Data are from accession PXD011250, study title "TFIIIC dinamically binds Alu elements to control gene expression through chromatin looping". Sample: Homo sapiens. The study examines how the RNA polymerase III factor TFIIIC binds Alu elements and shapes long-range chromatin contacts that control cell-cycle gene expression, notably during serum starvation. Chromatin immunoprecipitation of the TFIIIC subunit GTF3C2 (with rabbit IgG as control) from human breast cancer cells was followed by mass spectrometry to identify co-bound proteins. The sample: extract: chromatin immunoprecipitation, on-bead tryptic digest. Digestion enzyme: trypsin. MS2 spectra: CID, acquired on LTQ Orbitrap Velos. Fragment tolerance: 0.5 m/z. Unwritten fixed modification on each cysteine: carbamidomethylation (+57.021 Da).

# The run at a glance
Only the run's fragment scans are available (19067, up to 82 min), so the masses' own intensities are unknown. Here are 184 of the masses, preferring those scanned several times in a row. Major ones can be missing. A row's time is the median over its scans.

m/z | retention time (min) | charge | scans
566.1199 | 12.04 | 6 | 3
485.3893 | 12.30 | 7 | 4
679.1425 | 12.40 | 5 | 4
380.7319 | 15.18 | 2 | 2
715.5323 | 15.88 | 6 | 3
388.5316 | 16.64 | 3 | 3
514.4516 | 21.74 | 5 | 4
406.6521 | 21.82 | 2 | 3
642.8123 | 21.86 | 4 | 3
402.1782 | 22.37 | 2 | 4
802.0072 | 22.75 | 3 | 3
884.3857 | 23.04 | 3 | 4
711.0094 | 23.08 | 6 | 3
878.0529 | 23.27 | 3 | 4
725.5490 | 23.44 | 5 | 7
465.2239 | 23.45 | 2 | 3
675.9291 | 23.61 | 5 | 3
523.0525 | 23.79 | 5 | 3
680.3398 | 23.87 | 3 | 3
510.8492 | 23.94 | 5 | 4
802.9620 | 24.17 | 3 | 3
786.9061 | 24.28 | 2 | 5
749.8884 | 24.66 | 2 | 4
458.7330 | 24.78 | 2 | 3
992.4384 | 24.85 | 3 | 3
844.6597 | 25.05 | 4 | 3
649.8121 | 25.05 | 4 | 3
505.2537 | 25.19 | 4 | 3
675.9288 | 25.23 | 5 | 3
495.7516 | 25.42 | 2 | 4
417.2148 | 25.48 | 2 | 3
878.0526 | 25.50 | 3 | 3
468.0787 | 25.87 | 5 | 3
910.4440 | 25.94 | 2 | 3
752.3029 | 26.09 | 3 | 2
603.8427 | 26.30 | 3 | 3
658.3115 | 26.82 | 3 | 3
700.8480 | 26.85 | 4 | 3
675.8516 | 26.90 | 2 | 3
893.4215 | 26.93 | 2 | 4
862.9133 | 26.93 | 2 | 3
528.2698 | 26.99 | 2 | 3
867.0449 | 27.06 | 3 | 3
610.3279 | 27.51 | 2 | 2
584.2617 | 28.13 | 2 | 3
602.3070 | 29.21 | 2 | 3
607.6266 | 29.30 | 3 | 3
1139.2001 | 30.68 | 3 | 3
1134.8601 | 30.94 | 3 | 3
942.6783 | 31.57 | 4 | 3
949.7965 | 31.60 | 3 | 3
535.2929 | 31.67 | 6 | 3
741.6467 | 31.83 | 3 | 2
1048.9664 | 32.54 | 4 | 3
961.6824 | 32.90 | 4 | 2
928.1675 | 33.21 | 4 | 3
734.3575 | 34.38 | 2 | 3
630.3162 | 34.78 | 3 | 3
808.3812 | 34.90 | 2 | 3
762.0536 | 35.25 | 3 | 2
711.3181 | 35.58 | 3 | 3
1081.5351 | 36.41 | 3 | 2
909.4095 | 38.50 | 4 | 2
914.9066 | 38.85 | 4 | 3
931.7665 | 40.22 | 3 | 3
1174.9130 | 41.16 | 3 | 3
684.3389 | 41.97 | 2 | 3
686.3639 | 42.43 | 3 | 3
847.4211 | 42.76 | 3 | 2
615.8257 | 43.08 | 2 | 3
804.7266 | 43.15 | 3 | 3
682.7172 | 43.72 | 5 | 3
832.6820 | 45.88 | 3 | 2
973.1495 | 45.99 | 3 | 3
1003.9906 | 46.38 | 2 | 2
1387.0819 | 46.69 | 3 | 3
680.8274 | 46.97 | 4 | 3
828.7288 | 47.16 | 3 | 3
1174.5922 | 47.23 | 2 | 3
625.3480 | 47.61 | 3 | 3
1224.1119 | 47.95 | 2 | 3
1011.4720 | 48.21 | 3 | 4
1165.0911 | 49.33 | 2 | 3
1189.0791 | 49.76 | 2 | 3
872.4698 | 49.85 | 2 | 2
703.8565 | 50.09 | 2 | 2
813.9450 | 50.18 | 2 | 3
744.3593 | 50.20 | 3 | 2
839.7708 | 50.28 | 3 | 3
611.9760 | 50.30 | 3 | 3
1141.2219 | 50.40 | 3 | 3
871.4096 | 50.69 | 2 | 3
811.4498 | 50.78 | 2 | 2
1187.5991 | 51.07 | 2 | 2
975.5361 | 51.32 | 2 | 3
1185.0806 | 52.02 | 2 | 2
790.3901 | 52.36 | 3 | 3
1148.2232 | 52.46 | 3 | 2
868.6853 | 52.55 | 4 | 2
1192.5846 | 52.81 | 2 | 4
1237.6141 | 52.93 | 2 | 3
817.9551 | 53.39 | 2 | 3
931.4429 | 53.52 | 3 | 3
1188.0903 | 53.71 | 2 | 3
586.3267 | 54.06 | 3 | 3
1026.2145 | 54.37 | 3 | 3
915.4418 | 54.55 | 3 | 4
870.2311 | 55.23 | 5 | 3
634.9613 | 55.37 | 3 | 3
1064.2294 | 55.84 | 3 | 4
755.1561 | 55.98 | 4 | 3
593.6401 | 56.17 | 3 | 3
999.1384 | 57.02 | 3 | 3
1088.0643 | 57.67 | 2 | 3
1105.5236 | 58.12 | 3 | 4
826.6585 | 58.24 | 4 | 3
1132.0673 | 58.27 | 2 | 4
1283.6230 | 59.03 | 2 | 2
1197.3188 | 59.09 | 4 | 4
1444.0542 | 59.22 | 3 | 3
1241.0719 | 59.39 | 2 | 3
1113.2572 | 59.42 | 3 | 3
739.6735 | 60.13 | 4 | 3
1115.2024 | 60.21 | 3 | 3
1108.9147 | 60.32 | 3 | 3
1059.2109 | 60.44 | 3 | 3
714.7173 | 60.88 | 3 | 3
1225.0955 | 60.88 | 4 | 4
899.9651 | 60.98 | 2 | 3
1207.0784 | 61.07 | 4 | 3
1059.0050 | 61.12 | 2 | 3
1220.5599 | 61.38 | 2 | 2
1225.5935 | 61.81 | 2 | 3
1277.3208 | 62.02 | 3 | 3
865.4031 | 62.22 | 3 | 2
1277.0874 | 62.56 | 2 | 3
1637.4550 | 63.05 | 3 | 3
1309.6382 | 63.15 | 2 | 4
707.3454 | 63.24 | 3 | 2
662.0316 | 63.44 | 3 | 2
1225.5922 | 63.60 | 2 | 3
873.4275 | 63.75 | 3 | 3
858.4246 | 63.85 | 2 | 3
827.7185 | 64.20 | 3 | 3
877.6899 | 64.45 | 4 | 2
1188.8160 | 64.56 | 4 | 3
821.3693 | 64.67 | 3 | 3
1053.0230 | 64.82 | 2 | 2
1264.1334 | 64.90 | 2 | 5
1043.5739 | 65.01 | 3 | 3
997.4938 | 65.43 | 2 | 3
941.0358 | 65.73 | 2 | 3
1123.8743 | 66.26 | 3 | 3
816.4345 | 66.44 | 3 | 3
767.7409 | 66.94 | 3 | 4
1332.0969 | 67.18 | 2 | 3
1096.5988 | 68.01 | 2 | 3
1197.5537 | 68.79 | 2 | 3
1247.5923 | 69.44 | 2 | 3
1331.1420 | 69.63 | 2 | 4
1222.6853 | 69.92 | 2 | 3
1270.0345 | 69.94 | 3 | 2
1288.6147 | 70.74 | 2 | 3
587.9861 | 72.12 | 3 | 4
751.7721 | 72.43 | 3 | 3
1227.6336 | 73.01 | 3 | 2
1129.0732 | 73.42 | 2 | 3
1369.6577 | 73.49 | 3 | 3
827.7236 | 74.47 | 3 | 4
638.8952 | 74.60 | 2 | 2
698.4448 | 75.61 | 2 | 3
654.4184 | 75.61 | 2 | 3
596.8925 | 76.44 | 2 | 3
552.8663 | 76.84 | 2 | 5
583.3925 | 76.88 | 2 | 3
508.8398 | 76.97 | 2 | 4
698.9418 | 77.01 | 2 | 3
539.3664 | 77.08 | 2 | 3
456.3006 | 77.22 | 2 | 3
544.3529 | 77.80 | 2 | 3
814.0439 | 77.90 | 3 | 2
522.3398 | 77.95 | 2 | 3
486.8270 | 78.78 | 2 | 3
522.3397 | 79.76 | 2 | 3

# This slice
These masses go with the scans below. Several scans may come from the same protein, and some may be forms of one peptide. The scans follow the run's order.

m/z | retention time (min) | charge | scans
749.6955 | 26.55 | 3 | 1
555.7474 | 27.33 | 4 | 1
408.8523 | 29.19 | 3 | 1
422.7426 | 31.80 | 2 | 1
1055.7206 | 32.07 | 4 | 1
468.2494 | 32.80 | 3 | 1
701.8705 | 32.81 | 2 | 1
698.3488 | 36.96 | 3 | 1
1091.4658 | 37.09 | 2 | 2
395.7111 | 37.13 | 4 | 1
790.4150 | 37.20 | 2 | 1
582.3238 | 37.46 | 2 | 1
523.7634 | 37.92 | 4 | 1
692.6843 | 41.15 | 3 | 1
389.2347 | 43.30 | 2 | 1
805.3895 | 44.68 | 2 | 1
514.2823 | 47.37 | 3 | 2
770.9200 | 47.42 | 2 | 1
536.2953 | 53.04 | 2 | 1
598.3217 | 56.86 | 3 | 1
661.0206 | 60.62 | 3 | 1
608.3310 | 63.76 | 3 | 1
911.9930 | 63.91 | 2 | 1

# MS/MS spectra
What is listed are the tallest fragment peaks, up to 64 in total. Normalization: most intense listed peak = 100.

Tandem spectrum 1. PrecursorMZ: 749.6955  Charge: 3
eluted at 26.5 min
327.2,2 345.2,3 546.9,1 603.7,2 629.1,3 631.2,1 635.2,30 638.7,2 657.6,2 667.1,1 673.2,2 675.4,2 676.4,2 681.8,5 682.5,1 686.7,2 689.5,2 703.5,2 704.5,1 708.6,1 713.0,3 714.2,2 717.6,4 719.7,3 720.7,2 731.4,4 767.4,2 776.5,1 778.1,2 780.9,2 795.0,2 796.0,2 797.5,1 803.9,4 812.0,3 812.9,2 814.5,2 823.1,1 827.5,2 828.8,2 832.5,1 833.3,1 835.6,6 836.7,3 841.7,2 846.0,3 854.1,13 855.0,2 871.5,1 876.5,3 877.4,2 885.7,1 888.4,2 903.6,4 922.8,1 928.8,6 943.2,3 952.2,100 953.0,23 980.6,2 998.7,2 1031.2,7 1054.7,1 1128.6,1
Peptide candidates:
* QNTESPRASAESSPGRGSSVSR (good, 90%)
Fragment matches:
- y19++, 952.2
- y19+++, 635.2
- y17-H2O++, 835.6
- y7-NH3, 731.4
- b3-NH3, 327.2

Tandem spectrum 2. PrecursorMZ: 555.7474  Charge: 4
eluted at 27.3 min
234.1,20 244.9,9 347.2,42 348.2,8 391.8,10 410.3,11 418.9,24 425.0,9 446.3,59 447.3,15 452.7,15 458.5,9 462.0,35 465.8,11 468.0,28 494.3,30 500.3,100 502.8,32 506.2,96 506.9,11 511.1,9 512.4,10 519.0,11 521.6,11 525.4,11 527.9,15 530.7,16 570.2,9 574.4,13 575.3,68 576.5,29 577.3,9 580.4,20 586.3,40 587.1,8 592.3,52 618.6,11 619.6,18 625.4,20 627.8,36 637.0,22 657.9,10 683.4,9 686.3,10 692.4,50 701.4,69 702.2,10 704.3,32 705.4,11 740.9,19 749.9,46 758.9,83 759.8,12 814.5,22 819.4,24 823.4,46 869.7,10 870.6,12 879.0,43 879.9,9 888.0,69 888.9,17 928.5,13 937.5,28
Peptide candidates:
* EFKRNDHDDDEDEEVISK (firm, 99%)
Fragment matches:
- b12+++, 506.2
- b12++, 758.9
- b11++, 701.4
- b14++, 888.0
- y5, 575.3
- y4, 446.3
- b14+++, 592.3
- b11-H2O++ or b17+++, 692.4
- b12-H2O++, 749.9
- b13++, 823.4
- y3, 347.2
- b10-H2O++, 627.8
- y6, 704.3
- y5 isotope, 576.5
- b15++, 937.5
- y7, 819.4
- b13-H2O++, 814.5
- b10++, 637.0
- y2, 234.1
- y4 isotope, 447.3
- b15-H2O++, 928.5
- y6 isotope, 705.4
- y7++, 410.3
- y6-H2O, 686.3

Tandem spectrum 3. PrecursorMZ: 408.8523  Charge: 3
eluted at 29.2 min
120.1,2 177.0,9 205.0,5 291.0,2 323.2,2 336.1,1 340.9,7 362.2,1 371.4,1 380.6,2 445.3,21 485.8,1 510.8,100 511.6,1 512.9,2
Peptide candidates:
* GFMEDEGRQR (good, 90%)
Fragment matches:
- y8++, 510.8
- y7++, 445.3
- a2, 177.0
- y8+++, 340.9
- b2, 205.0
- Imm-F, 120.1
- y6++, 380.6
- y5++, 323.2

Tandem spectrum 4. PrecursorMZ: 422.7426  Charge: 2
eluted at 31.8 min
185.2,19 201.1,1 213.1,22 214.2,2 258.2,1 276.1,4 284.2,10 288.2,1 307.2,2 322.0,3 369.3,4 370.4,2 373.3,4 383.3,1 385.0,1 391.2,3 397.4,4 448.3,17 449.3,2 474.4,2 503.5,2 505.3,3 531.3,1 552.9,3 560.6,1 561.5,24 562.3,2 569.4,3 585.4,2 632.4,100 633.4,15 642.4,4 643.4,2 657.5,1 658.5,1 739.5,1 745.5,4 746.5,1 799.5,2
Peptide candidates:
* VLAIGDEK (firm, 99%)
Fragment matches:
- y6, 632.4
- y5, 561.5
- b2, 213.1
- a2, 185.2
- y4, 448.3
- y6 isotope, 633.4
- b3, 284.2
- a4, 369.3
- y7, 745.5
- b4, 397.4
- y2, 276.1
- b6, 569.4
- y3, 391.2
- y4 isotope, 449.3
- y7 isotope, 746.5

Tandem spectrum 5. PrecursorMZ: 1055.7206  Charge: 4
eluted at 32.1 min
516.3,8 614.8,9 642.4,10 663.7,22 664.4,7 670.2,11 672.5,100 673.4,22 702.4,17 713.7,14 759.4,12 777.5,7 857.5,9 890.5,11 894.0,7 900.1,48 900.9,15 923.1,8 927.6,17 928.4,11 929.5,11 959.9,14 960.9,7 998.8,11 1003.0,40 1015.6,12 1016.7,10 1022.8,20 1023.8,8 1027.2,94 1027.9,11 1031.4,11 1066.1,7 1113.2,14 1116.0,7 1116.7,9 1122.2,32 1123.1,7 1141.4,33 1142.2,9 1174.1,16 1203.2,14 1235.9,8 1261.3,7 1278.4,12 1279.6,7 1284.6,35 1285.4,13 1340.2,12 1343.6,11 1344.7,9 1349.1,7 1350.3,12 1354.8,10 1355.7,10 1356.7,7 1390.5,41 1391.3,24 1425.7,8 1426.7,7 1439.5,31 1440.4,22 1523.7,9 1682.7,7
Peptide candidates:
* DREDADIQREDPQARPLEGSSSEDSPPEGQAPPSHS[+79.9663]PR (fair, 65%)
* DREDADIQREDPQARPLEGSSSEDSPPEGQAPPS[+79.9663]HSPR (speculative, 15%)
* another sequence or form (speculative, 20%)
The fragments leave the site open.
Fragment matches (first sequence):
- b11++, 672.5
- b24+++, 900.1
- y26++, 1390.5
- b36-H3PO4+++ or y36-H3PO4+++, 1284.6
- b31+++, 1122.2
- y27++, 1439.5
- b6, 702.4
- y27+++, 959.9
- y10, 1113.2
- y7-H3PO4, 759.4
- b24-H2O++, 1340.2
- parent-H3PO4++++, 1031.4
- b11, 1343.6
- y12++ or y13-H3PO4++, 670.2
- b10++, 614.8
- b11 isotope, 1344.7
- y7, 857.5
- y14, 1523.7
- b4, 516.3
- y14-H3PO4, 1425.7
- b31++, 1682.7
- y14-H3PO4 isotope, 1426.7
- b24++, 1349.1
- b35+++, 1261.3

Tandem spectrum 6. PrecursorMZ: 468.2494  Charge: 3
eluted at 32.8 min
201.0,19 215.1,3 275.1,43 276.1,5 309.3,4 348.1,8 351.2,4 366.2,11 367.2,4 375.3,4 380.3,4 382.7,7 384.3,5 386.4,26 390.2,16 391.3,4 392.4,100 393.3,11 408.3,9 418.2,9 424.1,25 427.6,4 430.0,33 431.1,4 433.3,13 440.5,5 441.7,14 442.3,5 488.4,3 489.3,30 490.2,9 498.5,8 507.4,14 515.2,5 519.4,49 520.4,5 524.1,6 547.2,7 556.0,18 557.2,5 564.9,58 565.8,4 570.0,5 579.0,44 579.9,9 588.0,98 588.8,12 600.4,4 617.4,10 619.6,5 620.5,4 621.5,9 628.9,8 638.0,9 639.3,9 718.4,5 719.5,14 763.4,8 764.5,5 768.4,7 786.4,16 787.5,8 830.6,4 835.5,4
Peptide candidates:
* DLHTTAFKVDAGK (firm, 99%)
Fragment matches:
- y11+++, 392.4
- y11++, 588.0
- b10++, 564.9
- y10++, 519.4
- y11-H2O++, 579.0
- y3, 275.1
- y12+++, 430.0
- y5, 489.3
- b10-H2O++, 556.0
- y4, 390.2
- b7, 786.4
- b9++, 507.4
- b3, 366.2
- y6, 617.4
- y5 isotope, 490.2
- b6, 639.3
- y8++, 418.2
- b7 isotope, 787.5
- b12++, 628.9
- b3-H2O, 348.1
- y7++, 382.7
- y4 isotope, 391.3
- y6++, 309.3
- y8, 835.5

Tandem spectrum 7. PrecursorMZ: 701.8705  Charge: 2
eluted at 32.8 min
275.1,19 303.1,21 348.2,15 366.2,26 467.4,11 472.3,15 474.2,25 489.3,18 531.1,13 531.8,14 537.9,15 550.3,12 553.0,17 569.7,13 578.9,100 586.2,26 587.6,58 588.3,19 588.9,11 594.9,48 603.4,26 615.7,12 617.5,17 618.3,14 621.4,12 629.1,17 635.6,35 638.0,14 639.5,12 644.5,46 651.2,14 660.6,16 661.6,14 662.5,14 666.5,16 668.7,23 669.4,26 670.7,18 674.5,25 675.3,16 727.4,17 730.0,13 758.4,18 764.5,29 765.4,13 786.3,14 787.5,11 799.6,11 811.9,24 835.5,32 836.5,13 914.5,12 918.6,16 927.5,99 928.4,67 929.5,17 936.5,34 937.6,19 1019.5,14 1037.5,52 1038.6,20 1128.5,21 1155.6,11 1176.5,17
The same neutral mass as scan 6, at another charge and at about the same time. The peaks in common include scan 6's b3, b7, y3, y5, y8 and y11++.
Peptide candidates:
* DLHTTAFKVDAGK (firm, 99%)
Fragment matches:
- y11-H2O++, 578.9
- y11++, 587.6
- y10, 1037.5
- y12++, 644.5
- y9, 936.5
- y8, 835.5
- y7, 764.5
- b3, 366.2
- b10, 1128.5
- y10 isotope, 1038.6
- y3, 275.1
- y9 isotope, 937.6
- y5, 489.3
- b3-H2O, 348.2
- y10-H2O, 1019.5
- b7, 786.3
- y7 isotope, 765.4
- y8 isotope, 836.5
- b6-H2O, 621.4
- b5-H2O, 550.3
- b8, 914.5

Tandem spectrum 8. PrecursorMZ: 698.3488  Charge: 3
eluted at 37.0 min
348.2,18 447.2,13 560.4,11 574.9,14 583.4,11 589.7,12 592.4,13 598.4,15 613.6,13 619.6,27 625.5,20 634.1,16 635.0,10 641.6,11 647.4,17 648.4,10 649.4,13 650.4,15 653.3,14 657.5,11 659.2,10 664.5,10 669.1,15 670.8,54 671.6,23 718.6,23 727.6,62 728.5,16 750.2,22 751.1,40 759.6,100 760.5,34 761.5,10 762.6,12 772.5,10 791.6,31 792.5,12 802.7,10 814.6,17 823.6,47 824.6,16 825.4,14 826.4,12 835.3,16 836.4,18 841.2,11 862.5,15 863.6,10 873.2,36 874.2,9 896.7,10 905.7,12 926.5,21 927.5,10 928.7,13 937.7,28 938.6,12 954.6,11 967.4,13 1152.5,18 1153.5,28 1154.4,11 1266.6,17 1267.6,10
Peptide candidates:
* SMEVKPAQASHTNYLLM[+15.9949]R selected as M+1 (fair, 65%)
* another sequence or form (speculative, 35%)
Fragment matches:
- y13++, 759.6
- y14++, 823.6
- y15++, 873.2
- y16++, 937.7
- y7, 926.5
- b12-H2O++ or y16+++, 625.5
- b3, 348.2
- b4, 447.2
- y7 isotope, 927.5

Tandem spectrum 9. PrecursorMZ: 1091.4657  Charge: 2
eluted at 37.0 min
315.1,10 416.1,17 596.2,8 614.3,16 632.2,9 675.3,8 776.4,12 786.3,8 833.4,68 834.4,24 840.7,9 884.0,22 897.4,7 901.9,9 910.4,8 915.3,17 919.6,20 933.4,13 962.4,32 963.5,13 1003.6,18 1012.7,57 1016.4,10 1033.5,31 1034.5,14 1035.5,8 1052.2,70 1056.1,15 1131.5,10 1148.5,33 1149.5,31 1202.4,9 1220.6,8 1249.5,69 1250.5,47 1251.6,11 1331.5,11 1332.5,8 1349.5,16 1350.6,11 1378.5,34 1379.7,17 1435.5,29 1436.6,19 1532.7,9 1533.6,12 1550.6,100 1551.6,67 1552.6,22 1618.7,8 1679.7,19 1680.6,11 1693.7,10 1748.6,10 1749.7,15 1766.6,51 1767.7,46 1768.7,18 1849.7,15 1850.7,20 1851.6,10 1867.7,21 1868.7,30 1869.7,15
Peptide candidates:
* ASWASEN[+0.9840]GETDAEGTQMTPAK (good, 95%)
Fragment matches:
- y15, 1550.6
- y12, 1249.5
- y8, 833.4
- y15 isotope, 1551.6
- y19++, 1012.7
- y17 or b17, 1766.6
- y12 isotope, 1250.5
- y13, 1378.5
- y11, 1148.5
- y9, 962.4
- y10, 1033.5
- b18 isotope, 1868.7
- y14, 1435.5
- y8 isotope, 834.4
- y17++, 884.0
- b18, 1867.7
- y18++, 919.6
- b18-NH3, 1850.7
- y16, 1679.7
- y14 isotope, 1436.6
- y13 isotope, 1379.7
- b4 or y4, 416.1
- b9-H2O, 915.3
- b6-H2O, 614.3
- b13, 1349.5
- b18-H2O, 1849.7
- y17-NH3 or b17-NH3, 1749.7
- y20++, 1056.1
- y9 isotope, 963.5
- b9, 933.4
- y7, 776.4
- y15-NH3, 1533.6
- y16 isotope, 1680.6
- b13-H2O, 1331.5
- b13 isotope, 1350.6
- y3, 315.1
- b10-H2O or y10-NH3, 1016.4
- b18-NH3 isotope, 1851.6
- y11-NH3, 1131.5
- b17-H2O, 1748.6
- b6, 632.2
- b12-H2O, 1202.4
- b8-H2O, 786.3
- y18-H2O++, 910.4
- b12, 1220.6
- y6, 675.3

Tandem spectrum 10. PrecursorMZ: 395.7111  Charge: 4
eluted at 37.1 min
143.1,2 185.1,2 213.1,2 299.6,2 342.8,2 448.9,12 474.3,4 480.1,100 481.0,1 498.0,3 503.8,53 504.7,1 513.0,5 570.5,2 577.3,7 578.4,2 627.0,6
Peptide candidates:
* AAGKLDQPDRFSFK (firm, 99%)
Fragment matches:
- y12+++, 480.1
- y13+++, 503.8
- y7++ or b9++, 448.9
- y10++, 627.0
- y8++, 513.0
- b2, 143.1

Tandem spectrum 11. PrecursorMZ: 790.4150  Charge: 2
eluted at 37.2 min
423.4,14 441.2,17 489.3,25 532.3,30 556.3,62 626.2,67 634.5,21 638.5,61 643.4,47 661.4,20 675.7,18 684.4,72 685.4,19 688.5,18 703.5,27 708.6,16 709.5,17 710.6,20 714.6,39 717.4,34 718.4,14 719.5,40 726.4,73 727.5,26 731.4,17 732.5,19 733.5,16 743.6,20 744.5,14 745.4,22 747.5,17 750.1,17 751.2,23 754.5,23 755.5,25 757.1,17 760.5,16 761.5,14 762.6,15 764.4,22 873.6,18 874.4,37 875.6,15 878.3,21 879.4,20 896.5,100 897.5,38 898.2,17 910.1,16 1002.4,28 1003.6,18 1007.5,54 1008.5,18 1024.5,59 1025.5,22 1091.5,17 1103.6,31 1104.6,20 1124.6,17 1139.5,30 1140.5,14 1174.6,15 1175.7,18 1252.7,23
Peptide candidates:
* AAGKLDQPDRFSFK (firm, 99%)
Fragment matches:
- y7, 896.5
- y5, 684.4
- b6, 556.3
- y8, 1024.5
- y12++, 719.5
- y7 isotope, 897.5
- b13++, 717.4
- y9, 1139.5
- y10, 1252.7
- y8 isotope, 1025.5
- b8-NH3, 764.4
- y5 isotope, 685.4
- b5, 441.2
- b5-H2O, 423.4
- y9 isotope, 1140.5

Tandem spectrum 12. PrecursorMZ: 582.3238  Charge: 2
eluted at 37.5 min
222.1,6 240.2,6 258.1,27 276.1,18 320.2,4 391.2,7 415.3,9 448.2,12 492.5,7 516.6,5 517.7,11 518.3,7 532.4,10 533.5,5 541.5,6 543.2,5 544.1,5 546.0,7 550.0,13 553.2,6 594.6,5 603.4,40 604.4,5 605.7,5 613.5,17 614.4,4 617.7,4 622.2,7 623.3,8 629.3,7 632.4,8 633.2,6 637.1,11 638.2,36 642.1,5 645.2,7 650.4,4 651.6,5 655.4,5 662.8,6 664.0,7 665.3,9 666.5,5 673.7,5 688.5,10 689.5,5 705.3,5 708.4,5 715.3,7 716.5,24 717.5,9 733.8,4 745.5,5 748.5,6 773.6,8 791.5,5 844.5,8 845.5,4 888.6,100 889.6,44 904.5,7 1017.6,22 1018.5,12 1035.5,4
Compared with scan 4, the neutral mass is about 319.16 Da heavier. Shared peaks include scan 4's y2, y4 and y6. Moved by the same mass: scan 4's b2 to 532.4 (b4 here), b3 to 603.4 (b5 here), b4 to 716.5 (b6 here), b6 to 888.6 (b8 here).
Peptide candidates:
* YRVLAIGDEK (firm, 99%)
Fragment matches:
- b8, 888.6
- b8 isotope, 889.6
- b5, 603.4
- y2-H2O, 258.1
- b6, 716.5
- b9, 1017.6
- y2, 276.1
- b9 isotope, 1018.5
- y4, 448.2
- a6, 688.5
- b4, 532.4
- b6 isotope, 717.5
- y6, 632.4
- b7, 773.6
- y8, 844.5
- b5 isotope, 604.4
- b2, 320.2
- y8 isotope, 845.5

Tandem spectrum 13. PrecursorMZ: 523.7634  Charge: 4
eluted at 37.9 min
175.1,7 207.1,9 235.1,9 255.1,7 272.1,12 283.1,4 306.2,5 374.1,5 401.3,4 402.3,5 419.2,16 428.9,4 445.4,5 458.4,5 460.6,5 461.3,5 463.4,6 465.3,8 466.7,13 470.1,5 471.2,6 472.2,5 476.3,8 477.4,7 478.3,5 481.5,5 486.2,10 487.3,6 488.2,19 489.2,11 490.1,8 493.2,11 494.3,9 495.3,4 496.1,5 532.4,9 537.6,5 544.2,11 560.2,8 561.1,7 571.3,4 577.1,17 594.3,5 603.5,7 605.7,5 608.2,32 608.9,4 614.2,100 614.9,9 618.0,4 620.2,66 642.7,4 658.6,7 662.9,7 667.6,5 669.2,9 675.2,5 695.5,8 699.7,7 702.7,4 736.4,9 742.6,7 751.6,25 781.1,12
Peptide candidates:
* SM[+15.9949]EVKPAQASHTNYLLMR (firm, 99%)
Fragment matches:
- y16-H2O+++, 614.2
- y16+++, 620.2
- y13++, 751.6
- y15+++, 577.1
- y3, 419.2
- b13+++, 466.7
- b14++, 781.1
- y14+++, 544.2
- b2, 235.1
- y17+++, 669.2
- a2, 207.1
- y4, 532.4
- y5, 695.5
- y1, 175.1
- y11++, 667.6
- y2, 306.2

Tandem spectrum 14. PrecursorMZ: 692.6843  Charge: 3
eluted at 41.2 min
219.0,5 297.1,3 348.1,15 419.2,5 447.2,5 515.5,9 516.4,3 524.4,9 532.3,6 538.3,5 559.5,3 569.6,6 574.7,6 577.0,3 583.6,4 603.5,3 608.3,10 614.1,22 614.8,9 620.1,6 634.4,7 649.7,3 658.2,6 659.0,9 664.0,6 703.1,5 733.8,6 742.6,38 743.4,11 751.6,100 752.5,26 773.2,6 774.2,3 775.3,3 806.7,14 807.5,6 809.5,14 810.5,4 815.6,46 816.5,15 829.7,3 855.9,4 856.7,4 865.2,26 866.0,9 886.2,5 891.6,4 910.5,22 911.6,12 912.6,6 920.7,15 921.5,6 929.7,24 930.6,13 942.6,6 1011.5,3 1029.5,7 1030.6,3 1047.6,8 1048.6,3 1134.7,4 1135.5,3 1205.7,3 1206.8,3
Relative to scan 13, the neutral mass is about 15.99 Da lighter. Recurring here: that scan's y4 and y13++. Moved by the same mass: that scan's b2 to 219.0.
Peptide candidates:
* SMEVKPAQASHTNYLLMR (firm, 99%)
Fragment matches:
- y13++, 751.6
- y14++, 815.6
- y13-H2O++, 742.6
- y15++, 865.2
- y16++, 929.7
- y7, 910.5
- y16-H2O++, 920.7
- b3, 348.1
- y14-H2O++, 806.7
- y6, 809.5
- y7 isotope, 911.6
- y8++, 524.4
- y8, 1047.6
- b12++, 634.4
- y4, 532.3
- b4, 447.2
- b2, 219.0
- y9, 1134.7
- y6 isotope, 810.5
- y10++, 603.5
- y9 isotope, 1135.5
- y10, 1205.7
- y8 isotope, 1048.6
- y10 isotope, 1206.8
- b10-H2O, 1011.5

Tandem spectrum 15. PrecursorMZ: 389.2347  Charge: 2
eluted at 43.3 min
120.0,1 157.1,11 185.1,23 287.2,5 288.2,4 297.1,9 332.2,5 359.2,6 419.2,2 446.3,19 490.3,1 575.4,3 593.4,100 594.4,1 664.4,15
Peptide candidates:
* LAFSRAL (firm, 99%)
Fragment matches:
- y5, 593.4
- b2, 185.1
- y4, 446.3
- y6, 664.4
- a2, 157.1
- y5++, 297.1
- y3, 359.2
- b3, 332.2
- b4, 419.2
- y5 isotope, 594.4
- Imm-F, 120.0

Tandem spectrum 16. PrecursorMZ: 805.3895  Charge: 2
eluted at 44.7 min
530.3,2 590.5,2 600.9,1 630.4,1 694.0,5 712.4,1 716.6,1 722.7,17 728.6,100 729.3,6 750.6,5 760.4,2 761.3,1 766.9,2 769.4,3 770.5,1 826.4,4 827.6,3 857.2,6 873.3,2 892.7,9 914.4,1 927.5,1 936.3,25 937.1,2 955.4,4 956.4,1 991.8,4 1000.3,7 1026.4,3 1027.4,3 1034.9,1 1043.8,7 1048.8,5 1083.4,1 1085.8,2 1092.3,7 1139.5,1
Peptide candidates: no confident match

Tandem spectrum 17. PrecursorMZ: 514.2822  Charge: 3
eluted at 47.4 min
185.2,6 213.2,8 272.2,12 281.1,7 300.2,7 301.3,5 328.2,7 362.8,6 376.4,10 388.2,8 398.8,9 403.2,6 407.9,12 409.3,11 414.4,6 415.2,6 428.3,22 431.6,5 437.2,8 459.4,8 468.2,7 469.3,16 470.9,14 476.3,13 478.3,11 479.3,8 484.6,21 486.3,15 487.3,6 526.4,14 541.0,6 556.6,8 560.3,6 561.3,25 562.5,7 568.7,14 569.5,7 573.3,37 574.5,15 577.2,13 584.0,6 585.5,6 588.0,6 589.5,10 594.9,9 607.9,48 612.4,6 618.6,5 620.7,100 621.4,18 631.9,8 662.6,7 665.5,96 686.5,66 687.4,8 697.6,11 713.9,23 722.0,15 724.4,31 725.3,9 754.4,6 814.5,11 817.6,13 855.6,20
Peptide candidates:
* RLYQYMLNAGLAK (firm, 99%)
Fragment matches:
- y7, 686.5
- y6, 573.3
- b5, 724.4
- b4, 561.3
- b6++, 428.3
- b7++, 484.6
- b6, 855.6
- y6 isotope, 574.5
- b9++, 577.2
- y8++, 409.3
- b5 isotope, 725.3
- y4, 388.2
- y7 isotope, 687.4
- y5, 459.4
- b11++, 662.6
- b5++, 362.8

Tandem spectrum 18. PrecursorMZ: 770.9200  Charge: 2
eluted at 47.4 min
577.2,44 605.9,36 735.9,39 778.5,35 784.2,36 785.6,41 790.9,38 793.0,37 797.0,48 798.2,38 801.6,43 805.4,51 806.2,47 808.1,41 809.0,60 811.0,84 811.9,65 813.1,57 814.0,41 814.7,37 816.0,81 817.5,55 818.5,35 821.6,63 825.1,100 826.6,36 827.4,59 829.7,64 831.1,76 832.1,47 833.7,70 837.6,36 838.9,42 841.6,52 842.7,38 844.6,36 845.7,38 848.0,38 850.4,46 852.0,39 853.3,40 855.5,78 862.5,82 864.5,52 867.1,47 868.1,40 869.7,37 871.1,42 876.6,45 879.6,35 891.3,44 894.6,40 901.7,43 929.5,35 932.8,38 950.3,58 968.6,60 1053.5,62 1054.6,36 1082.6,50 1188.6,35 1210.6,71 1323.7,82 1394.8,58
Peptide candidates:
* RLYQYMLNAGLAK (good, 90%)
Fragment matches:
- b11, 1323.7
- b6, 855.5
- b10, 1210.6
- b7, 968.6
- b12, 1394.8
- y8, 817.5
- b8, 1082.6
- y8 isotope, 818.5

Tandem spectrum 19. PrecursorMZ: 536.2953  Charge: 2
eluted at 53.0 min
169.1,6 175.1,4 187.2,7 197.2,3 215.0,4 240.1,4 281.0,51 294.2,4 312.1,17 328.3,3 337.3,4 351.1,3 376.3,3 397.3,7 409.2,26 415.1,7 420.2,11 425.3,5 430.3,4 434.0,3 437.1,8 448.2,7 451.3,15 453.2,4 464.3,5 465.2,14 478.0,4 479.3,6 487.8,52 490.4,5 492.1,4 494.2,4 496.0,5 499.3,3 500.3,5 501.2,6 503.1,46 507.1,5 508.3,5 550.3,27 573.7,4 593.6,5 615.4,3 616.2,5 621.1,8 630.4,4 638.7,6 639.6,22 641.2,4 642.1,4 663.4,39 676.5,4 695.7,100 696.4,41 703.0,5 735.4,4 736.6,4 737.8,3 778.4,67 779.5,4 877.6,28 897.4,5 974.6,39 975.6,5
Peptide candidates:
* PPVDIVFER (firm, 99%)
Fragment matches:
- y6, 778.4
- y8++, 487.8
- y5, 663.4
- y8, 974.6
- y7, 877.6
- y4, 550.3
- b4, 409.2
- y3, 451.3
- y8 isotope, 975.6
- b8, 897.4
- b3, 294.2
- y6 isotope, 779.5
- y1, 175.1

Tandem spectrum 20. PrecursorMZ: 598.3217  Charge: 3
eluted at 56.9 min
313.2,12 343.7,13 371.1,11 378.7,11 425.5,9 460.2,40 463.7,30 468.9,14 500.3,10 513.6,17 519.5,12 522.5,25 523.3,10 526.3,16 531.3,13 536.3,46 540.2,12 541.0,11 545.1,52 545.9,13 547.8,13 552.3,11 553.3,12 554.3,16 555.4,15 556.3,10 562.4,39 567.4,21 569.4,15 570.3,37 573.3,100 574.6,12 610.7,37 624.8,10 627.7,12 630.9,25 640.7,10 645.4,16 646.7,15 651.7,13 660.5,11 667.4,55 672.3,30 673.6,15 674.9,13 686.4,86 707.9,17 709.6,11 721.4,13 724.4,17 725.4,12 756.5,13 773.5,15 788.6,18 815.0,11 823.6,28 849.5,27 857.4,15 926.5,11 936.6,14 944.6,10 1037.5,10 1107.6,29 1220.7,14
Peptide candidates:
* RNWIWTSYIINQAK (firm, 99%)
Fragment matches:
- y5, 573.3
- y6, 686.4
- b10++, 667.4
- y4, 460.2
- b9++, 610.7
- b4, 570.3
- b7-H2O++, 463.7
- b8, 1107.6
- y7, 849.5
- b12++, 788.6
- b11++, 724.4
- b8++, 554.3
- b6, 857.4
- b9, 1220.7
- y8++, 468.9
- y8, 936.6
- y6++, 343.7
- b4-NH3, 553.3
- y9++, 519.5
- b13-H2O++, 815.0
- b7-H2O, 926.5
- b5++, 378.7
- b4-H2O, 552.3
- y9, 1037.5
- y7++, 425.5

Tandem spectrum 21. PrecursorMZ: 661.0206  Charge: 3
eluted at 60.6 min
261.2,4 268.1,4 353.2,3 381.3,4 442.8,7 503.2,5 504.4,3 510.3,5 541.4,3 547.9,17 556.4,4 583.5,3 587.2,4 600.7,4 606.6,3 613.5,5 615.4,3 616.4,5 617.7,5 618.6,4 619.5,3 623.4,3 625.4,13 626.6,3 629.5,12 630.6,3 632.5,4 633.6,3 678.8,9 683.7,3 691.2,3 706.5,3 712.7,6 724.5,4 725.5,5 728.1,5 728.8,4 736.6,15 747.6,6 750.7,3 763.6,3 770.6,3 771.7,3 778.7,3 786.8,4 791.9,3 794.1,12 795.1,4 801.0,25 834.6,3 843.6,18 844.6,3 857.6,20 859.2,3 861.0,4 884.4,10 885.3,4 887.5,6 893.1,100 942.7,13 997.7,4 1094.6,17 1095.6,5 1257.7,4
Peptide candidates:
* PVALEDVYPIHMILENK (firm, 99%)
Fragment matches:
- y15++, 893.1
- y13++, 801.0
- y14++, 857.6
- y9++, 547.9
- y9, 1094.6
- y12++, 736.6
- y16++, 942.7
- b6, 625.4
- y10++, 629.5
- y7, 884.4
- y11++, 678.8
- y6, 747.6
- b8, 887.5
- y4, 503.2
- y9 isotope, 1095.6
- b5, 510.3
- y5, 616.4
- b7, 724.5
- b4, 381.3
- y7 isotope, 885.3
- b15++, 861.0
- y2, 261.2
- y10, 1257.7
- b3, 268.1
- y8, 997.7
- b6 isotope, 626.6

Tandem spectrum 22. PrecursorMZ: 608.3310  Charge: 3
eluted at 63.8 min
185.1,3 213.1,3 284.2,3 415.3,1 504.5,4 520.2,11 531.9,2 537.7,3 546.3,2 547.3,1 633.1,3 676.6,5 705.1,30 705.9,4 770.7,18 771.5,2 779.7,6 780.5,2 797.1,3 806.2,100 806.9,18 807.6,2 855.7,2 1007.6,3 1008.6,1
Peptide candidates:
* LVAMGSAWPWLLHSVR (good, 90%)
Fragment matches:
- y14++, 806.2
- y12++, 705.1
- y13++, 770.7
- y11++, 676.6
- y8++, 504.5
- y14-H2O++, 797.1
- b2, 213.1
- y14+++, 537.7
- a2, 185.1
- y10++, 633.1
- b3, 284.2
- y8, 1007.6
- y15++, 855.7
- y8 isotope, 1008.6
- b4, 415.3

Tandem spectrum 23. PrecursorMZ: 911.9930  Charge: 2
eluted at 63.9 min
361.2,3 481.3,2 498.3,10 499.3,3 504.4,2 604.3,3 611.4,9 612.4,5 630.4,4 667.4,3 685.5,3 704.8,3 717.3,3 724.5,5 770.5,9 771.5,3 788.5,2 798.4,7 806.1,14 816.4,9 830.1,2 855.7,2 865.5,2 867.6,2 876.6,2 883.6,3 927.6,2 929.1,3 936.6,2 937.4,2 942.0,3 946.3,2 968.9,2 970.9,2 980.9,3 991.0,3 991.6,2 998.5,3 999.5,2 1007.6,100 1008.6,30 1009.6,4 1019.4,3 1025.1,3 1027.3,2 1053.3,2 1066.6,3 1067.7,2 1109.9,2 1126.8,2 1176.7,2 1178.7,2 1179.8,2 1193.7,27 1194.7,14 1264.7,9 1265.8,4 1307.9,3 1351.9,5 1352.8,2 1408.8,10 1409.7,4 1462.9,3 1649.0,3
The same neutral mass as scan 22, in a different charge state and at about the same time. Shared peaks include that scan's y8, y8++, y13++, y14++ and y15++.
Peptide candidates:
* LVAMGSAWPWLLHSVR (firm, 99%)
Fragment matches:
- y8, 1007.6
- y8 isotope, 1008.6
- y9, 1193.7
- y14++, 806.1
- y4, 498.3
- y12, 1408.8
- y10, 1264.7
- y5, 611.4
- y13++, 770.5
- b8, 816.4
- b8-H2O, 798.4
- y6, 724.5
- y11, 1351.9
- y10 isotope, 1265.8
- y12 isotope, 1409.7
- b7, 630.4
- y4 isotope, 499.3
- y3, 361.2
- b13, 1462.9
- b15, 1649.0
- b12-H2O, 1307.9
- a8, 788.5
- y11 isotope, 1352.8
- y15++, 855.7
- y4-NH3, 481.3
- y9-NH3, 1176.7
- y8++, 504.4

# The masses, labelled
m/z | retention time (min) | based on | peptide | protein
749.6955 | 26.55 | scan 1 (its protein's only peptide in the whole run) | QNTESPRASAESSPGRGSSVSR | ARHGAP39 (rests on one peptide)
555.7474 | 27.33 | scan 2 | EFKRNDHDDDEDEEVISK | GTF3C1
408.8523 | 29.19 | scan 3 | GFMEDEGRQR | GTF3C1
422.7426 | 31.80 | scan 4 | VLAIGDEK | GTF3C1
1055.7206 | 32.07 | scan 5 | DREDADIQREDPQARPLEGSSSEDSPPEGQAPPSHS[+79.9663]PR (uncertain) | GTF3C1, if the peptide is right
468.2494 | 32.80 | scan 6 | DLHTTAFKVDAGK | GTF3C1
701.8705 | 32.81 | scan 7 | DLHTTAFKVDAGK | GTF3C1
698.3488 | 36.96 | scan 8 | SMEVKPAQASHTNYLLM[+15.9949]R selected as M+1 (uncertain) | GTF3C1, if the peptide is right
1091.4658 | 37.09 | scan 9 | ASWASEN[+0.9840]GETDAEGTQMTPAK | GTF3C1
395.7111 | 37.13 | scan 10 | AAGKLDQPDRFSFK | GTF3C1
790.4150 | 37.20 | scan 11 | AAGKLDQPDRFSFK | GTF3C1
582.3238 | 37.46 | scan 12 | YRVLAIGDEK | GTF3C1
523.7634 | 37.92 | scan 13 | SM[+15.9949]EVKPAQASHTNYLLMR | GTF3C1
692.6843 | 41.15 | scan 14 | SMEVKPAQASHTNYLLMR | GTF3C1
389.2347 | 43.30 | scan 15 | LAFSRAL | CTR9
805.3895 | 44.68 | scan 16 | no label | -
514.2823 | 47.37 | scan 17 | RLYQYMLNAGLAK | GTF3C1
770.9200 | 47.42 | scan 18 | RLYQYMLNAGLAK | GTF3C1
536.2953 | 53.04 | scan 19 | PPVDIVFER | GTF3C1
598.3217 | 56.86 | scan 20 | RNWIWTSYIINQAK | GTF3C1
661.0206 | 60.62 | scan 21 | PVALEDVYPIHMILENK | GTF3C1
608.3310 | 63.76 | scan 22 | LVAMGSAWPWLLHSVR | GTF3C1
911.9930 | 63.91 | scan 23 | LVAMGSAWPWLLHSVR | GTF3C1

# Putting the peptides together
- Scans 2, 3, 4, 6, 7, 9, 10, 11, 12, 13, 14, 17, 18, 19, 20, 21, 22 and 23: 13 peptides of General transcription factor 3C polypeptide 1 (GTF3C1, Q12789). These scans cover residues 91-107, 196-208, 292-304, 338-355, 358-366, 415-424, 1129-1142, 1400-1409, 1532-1545, 1632-1649, 1803-1818 and 1864-1884 of its 2109 residues. Scans 5 and 8 may belong here too.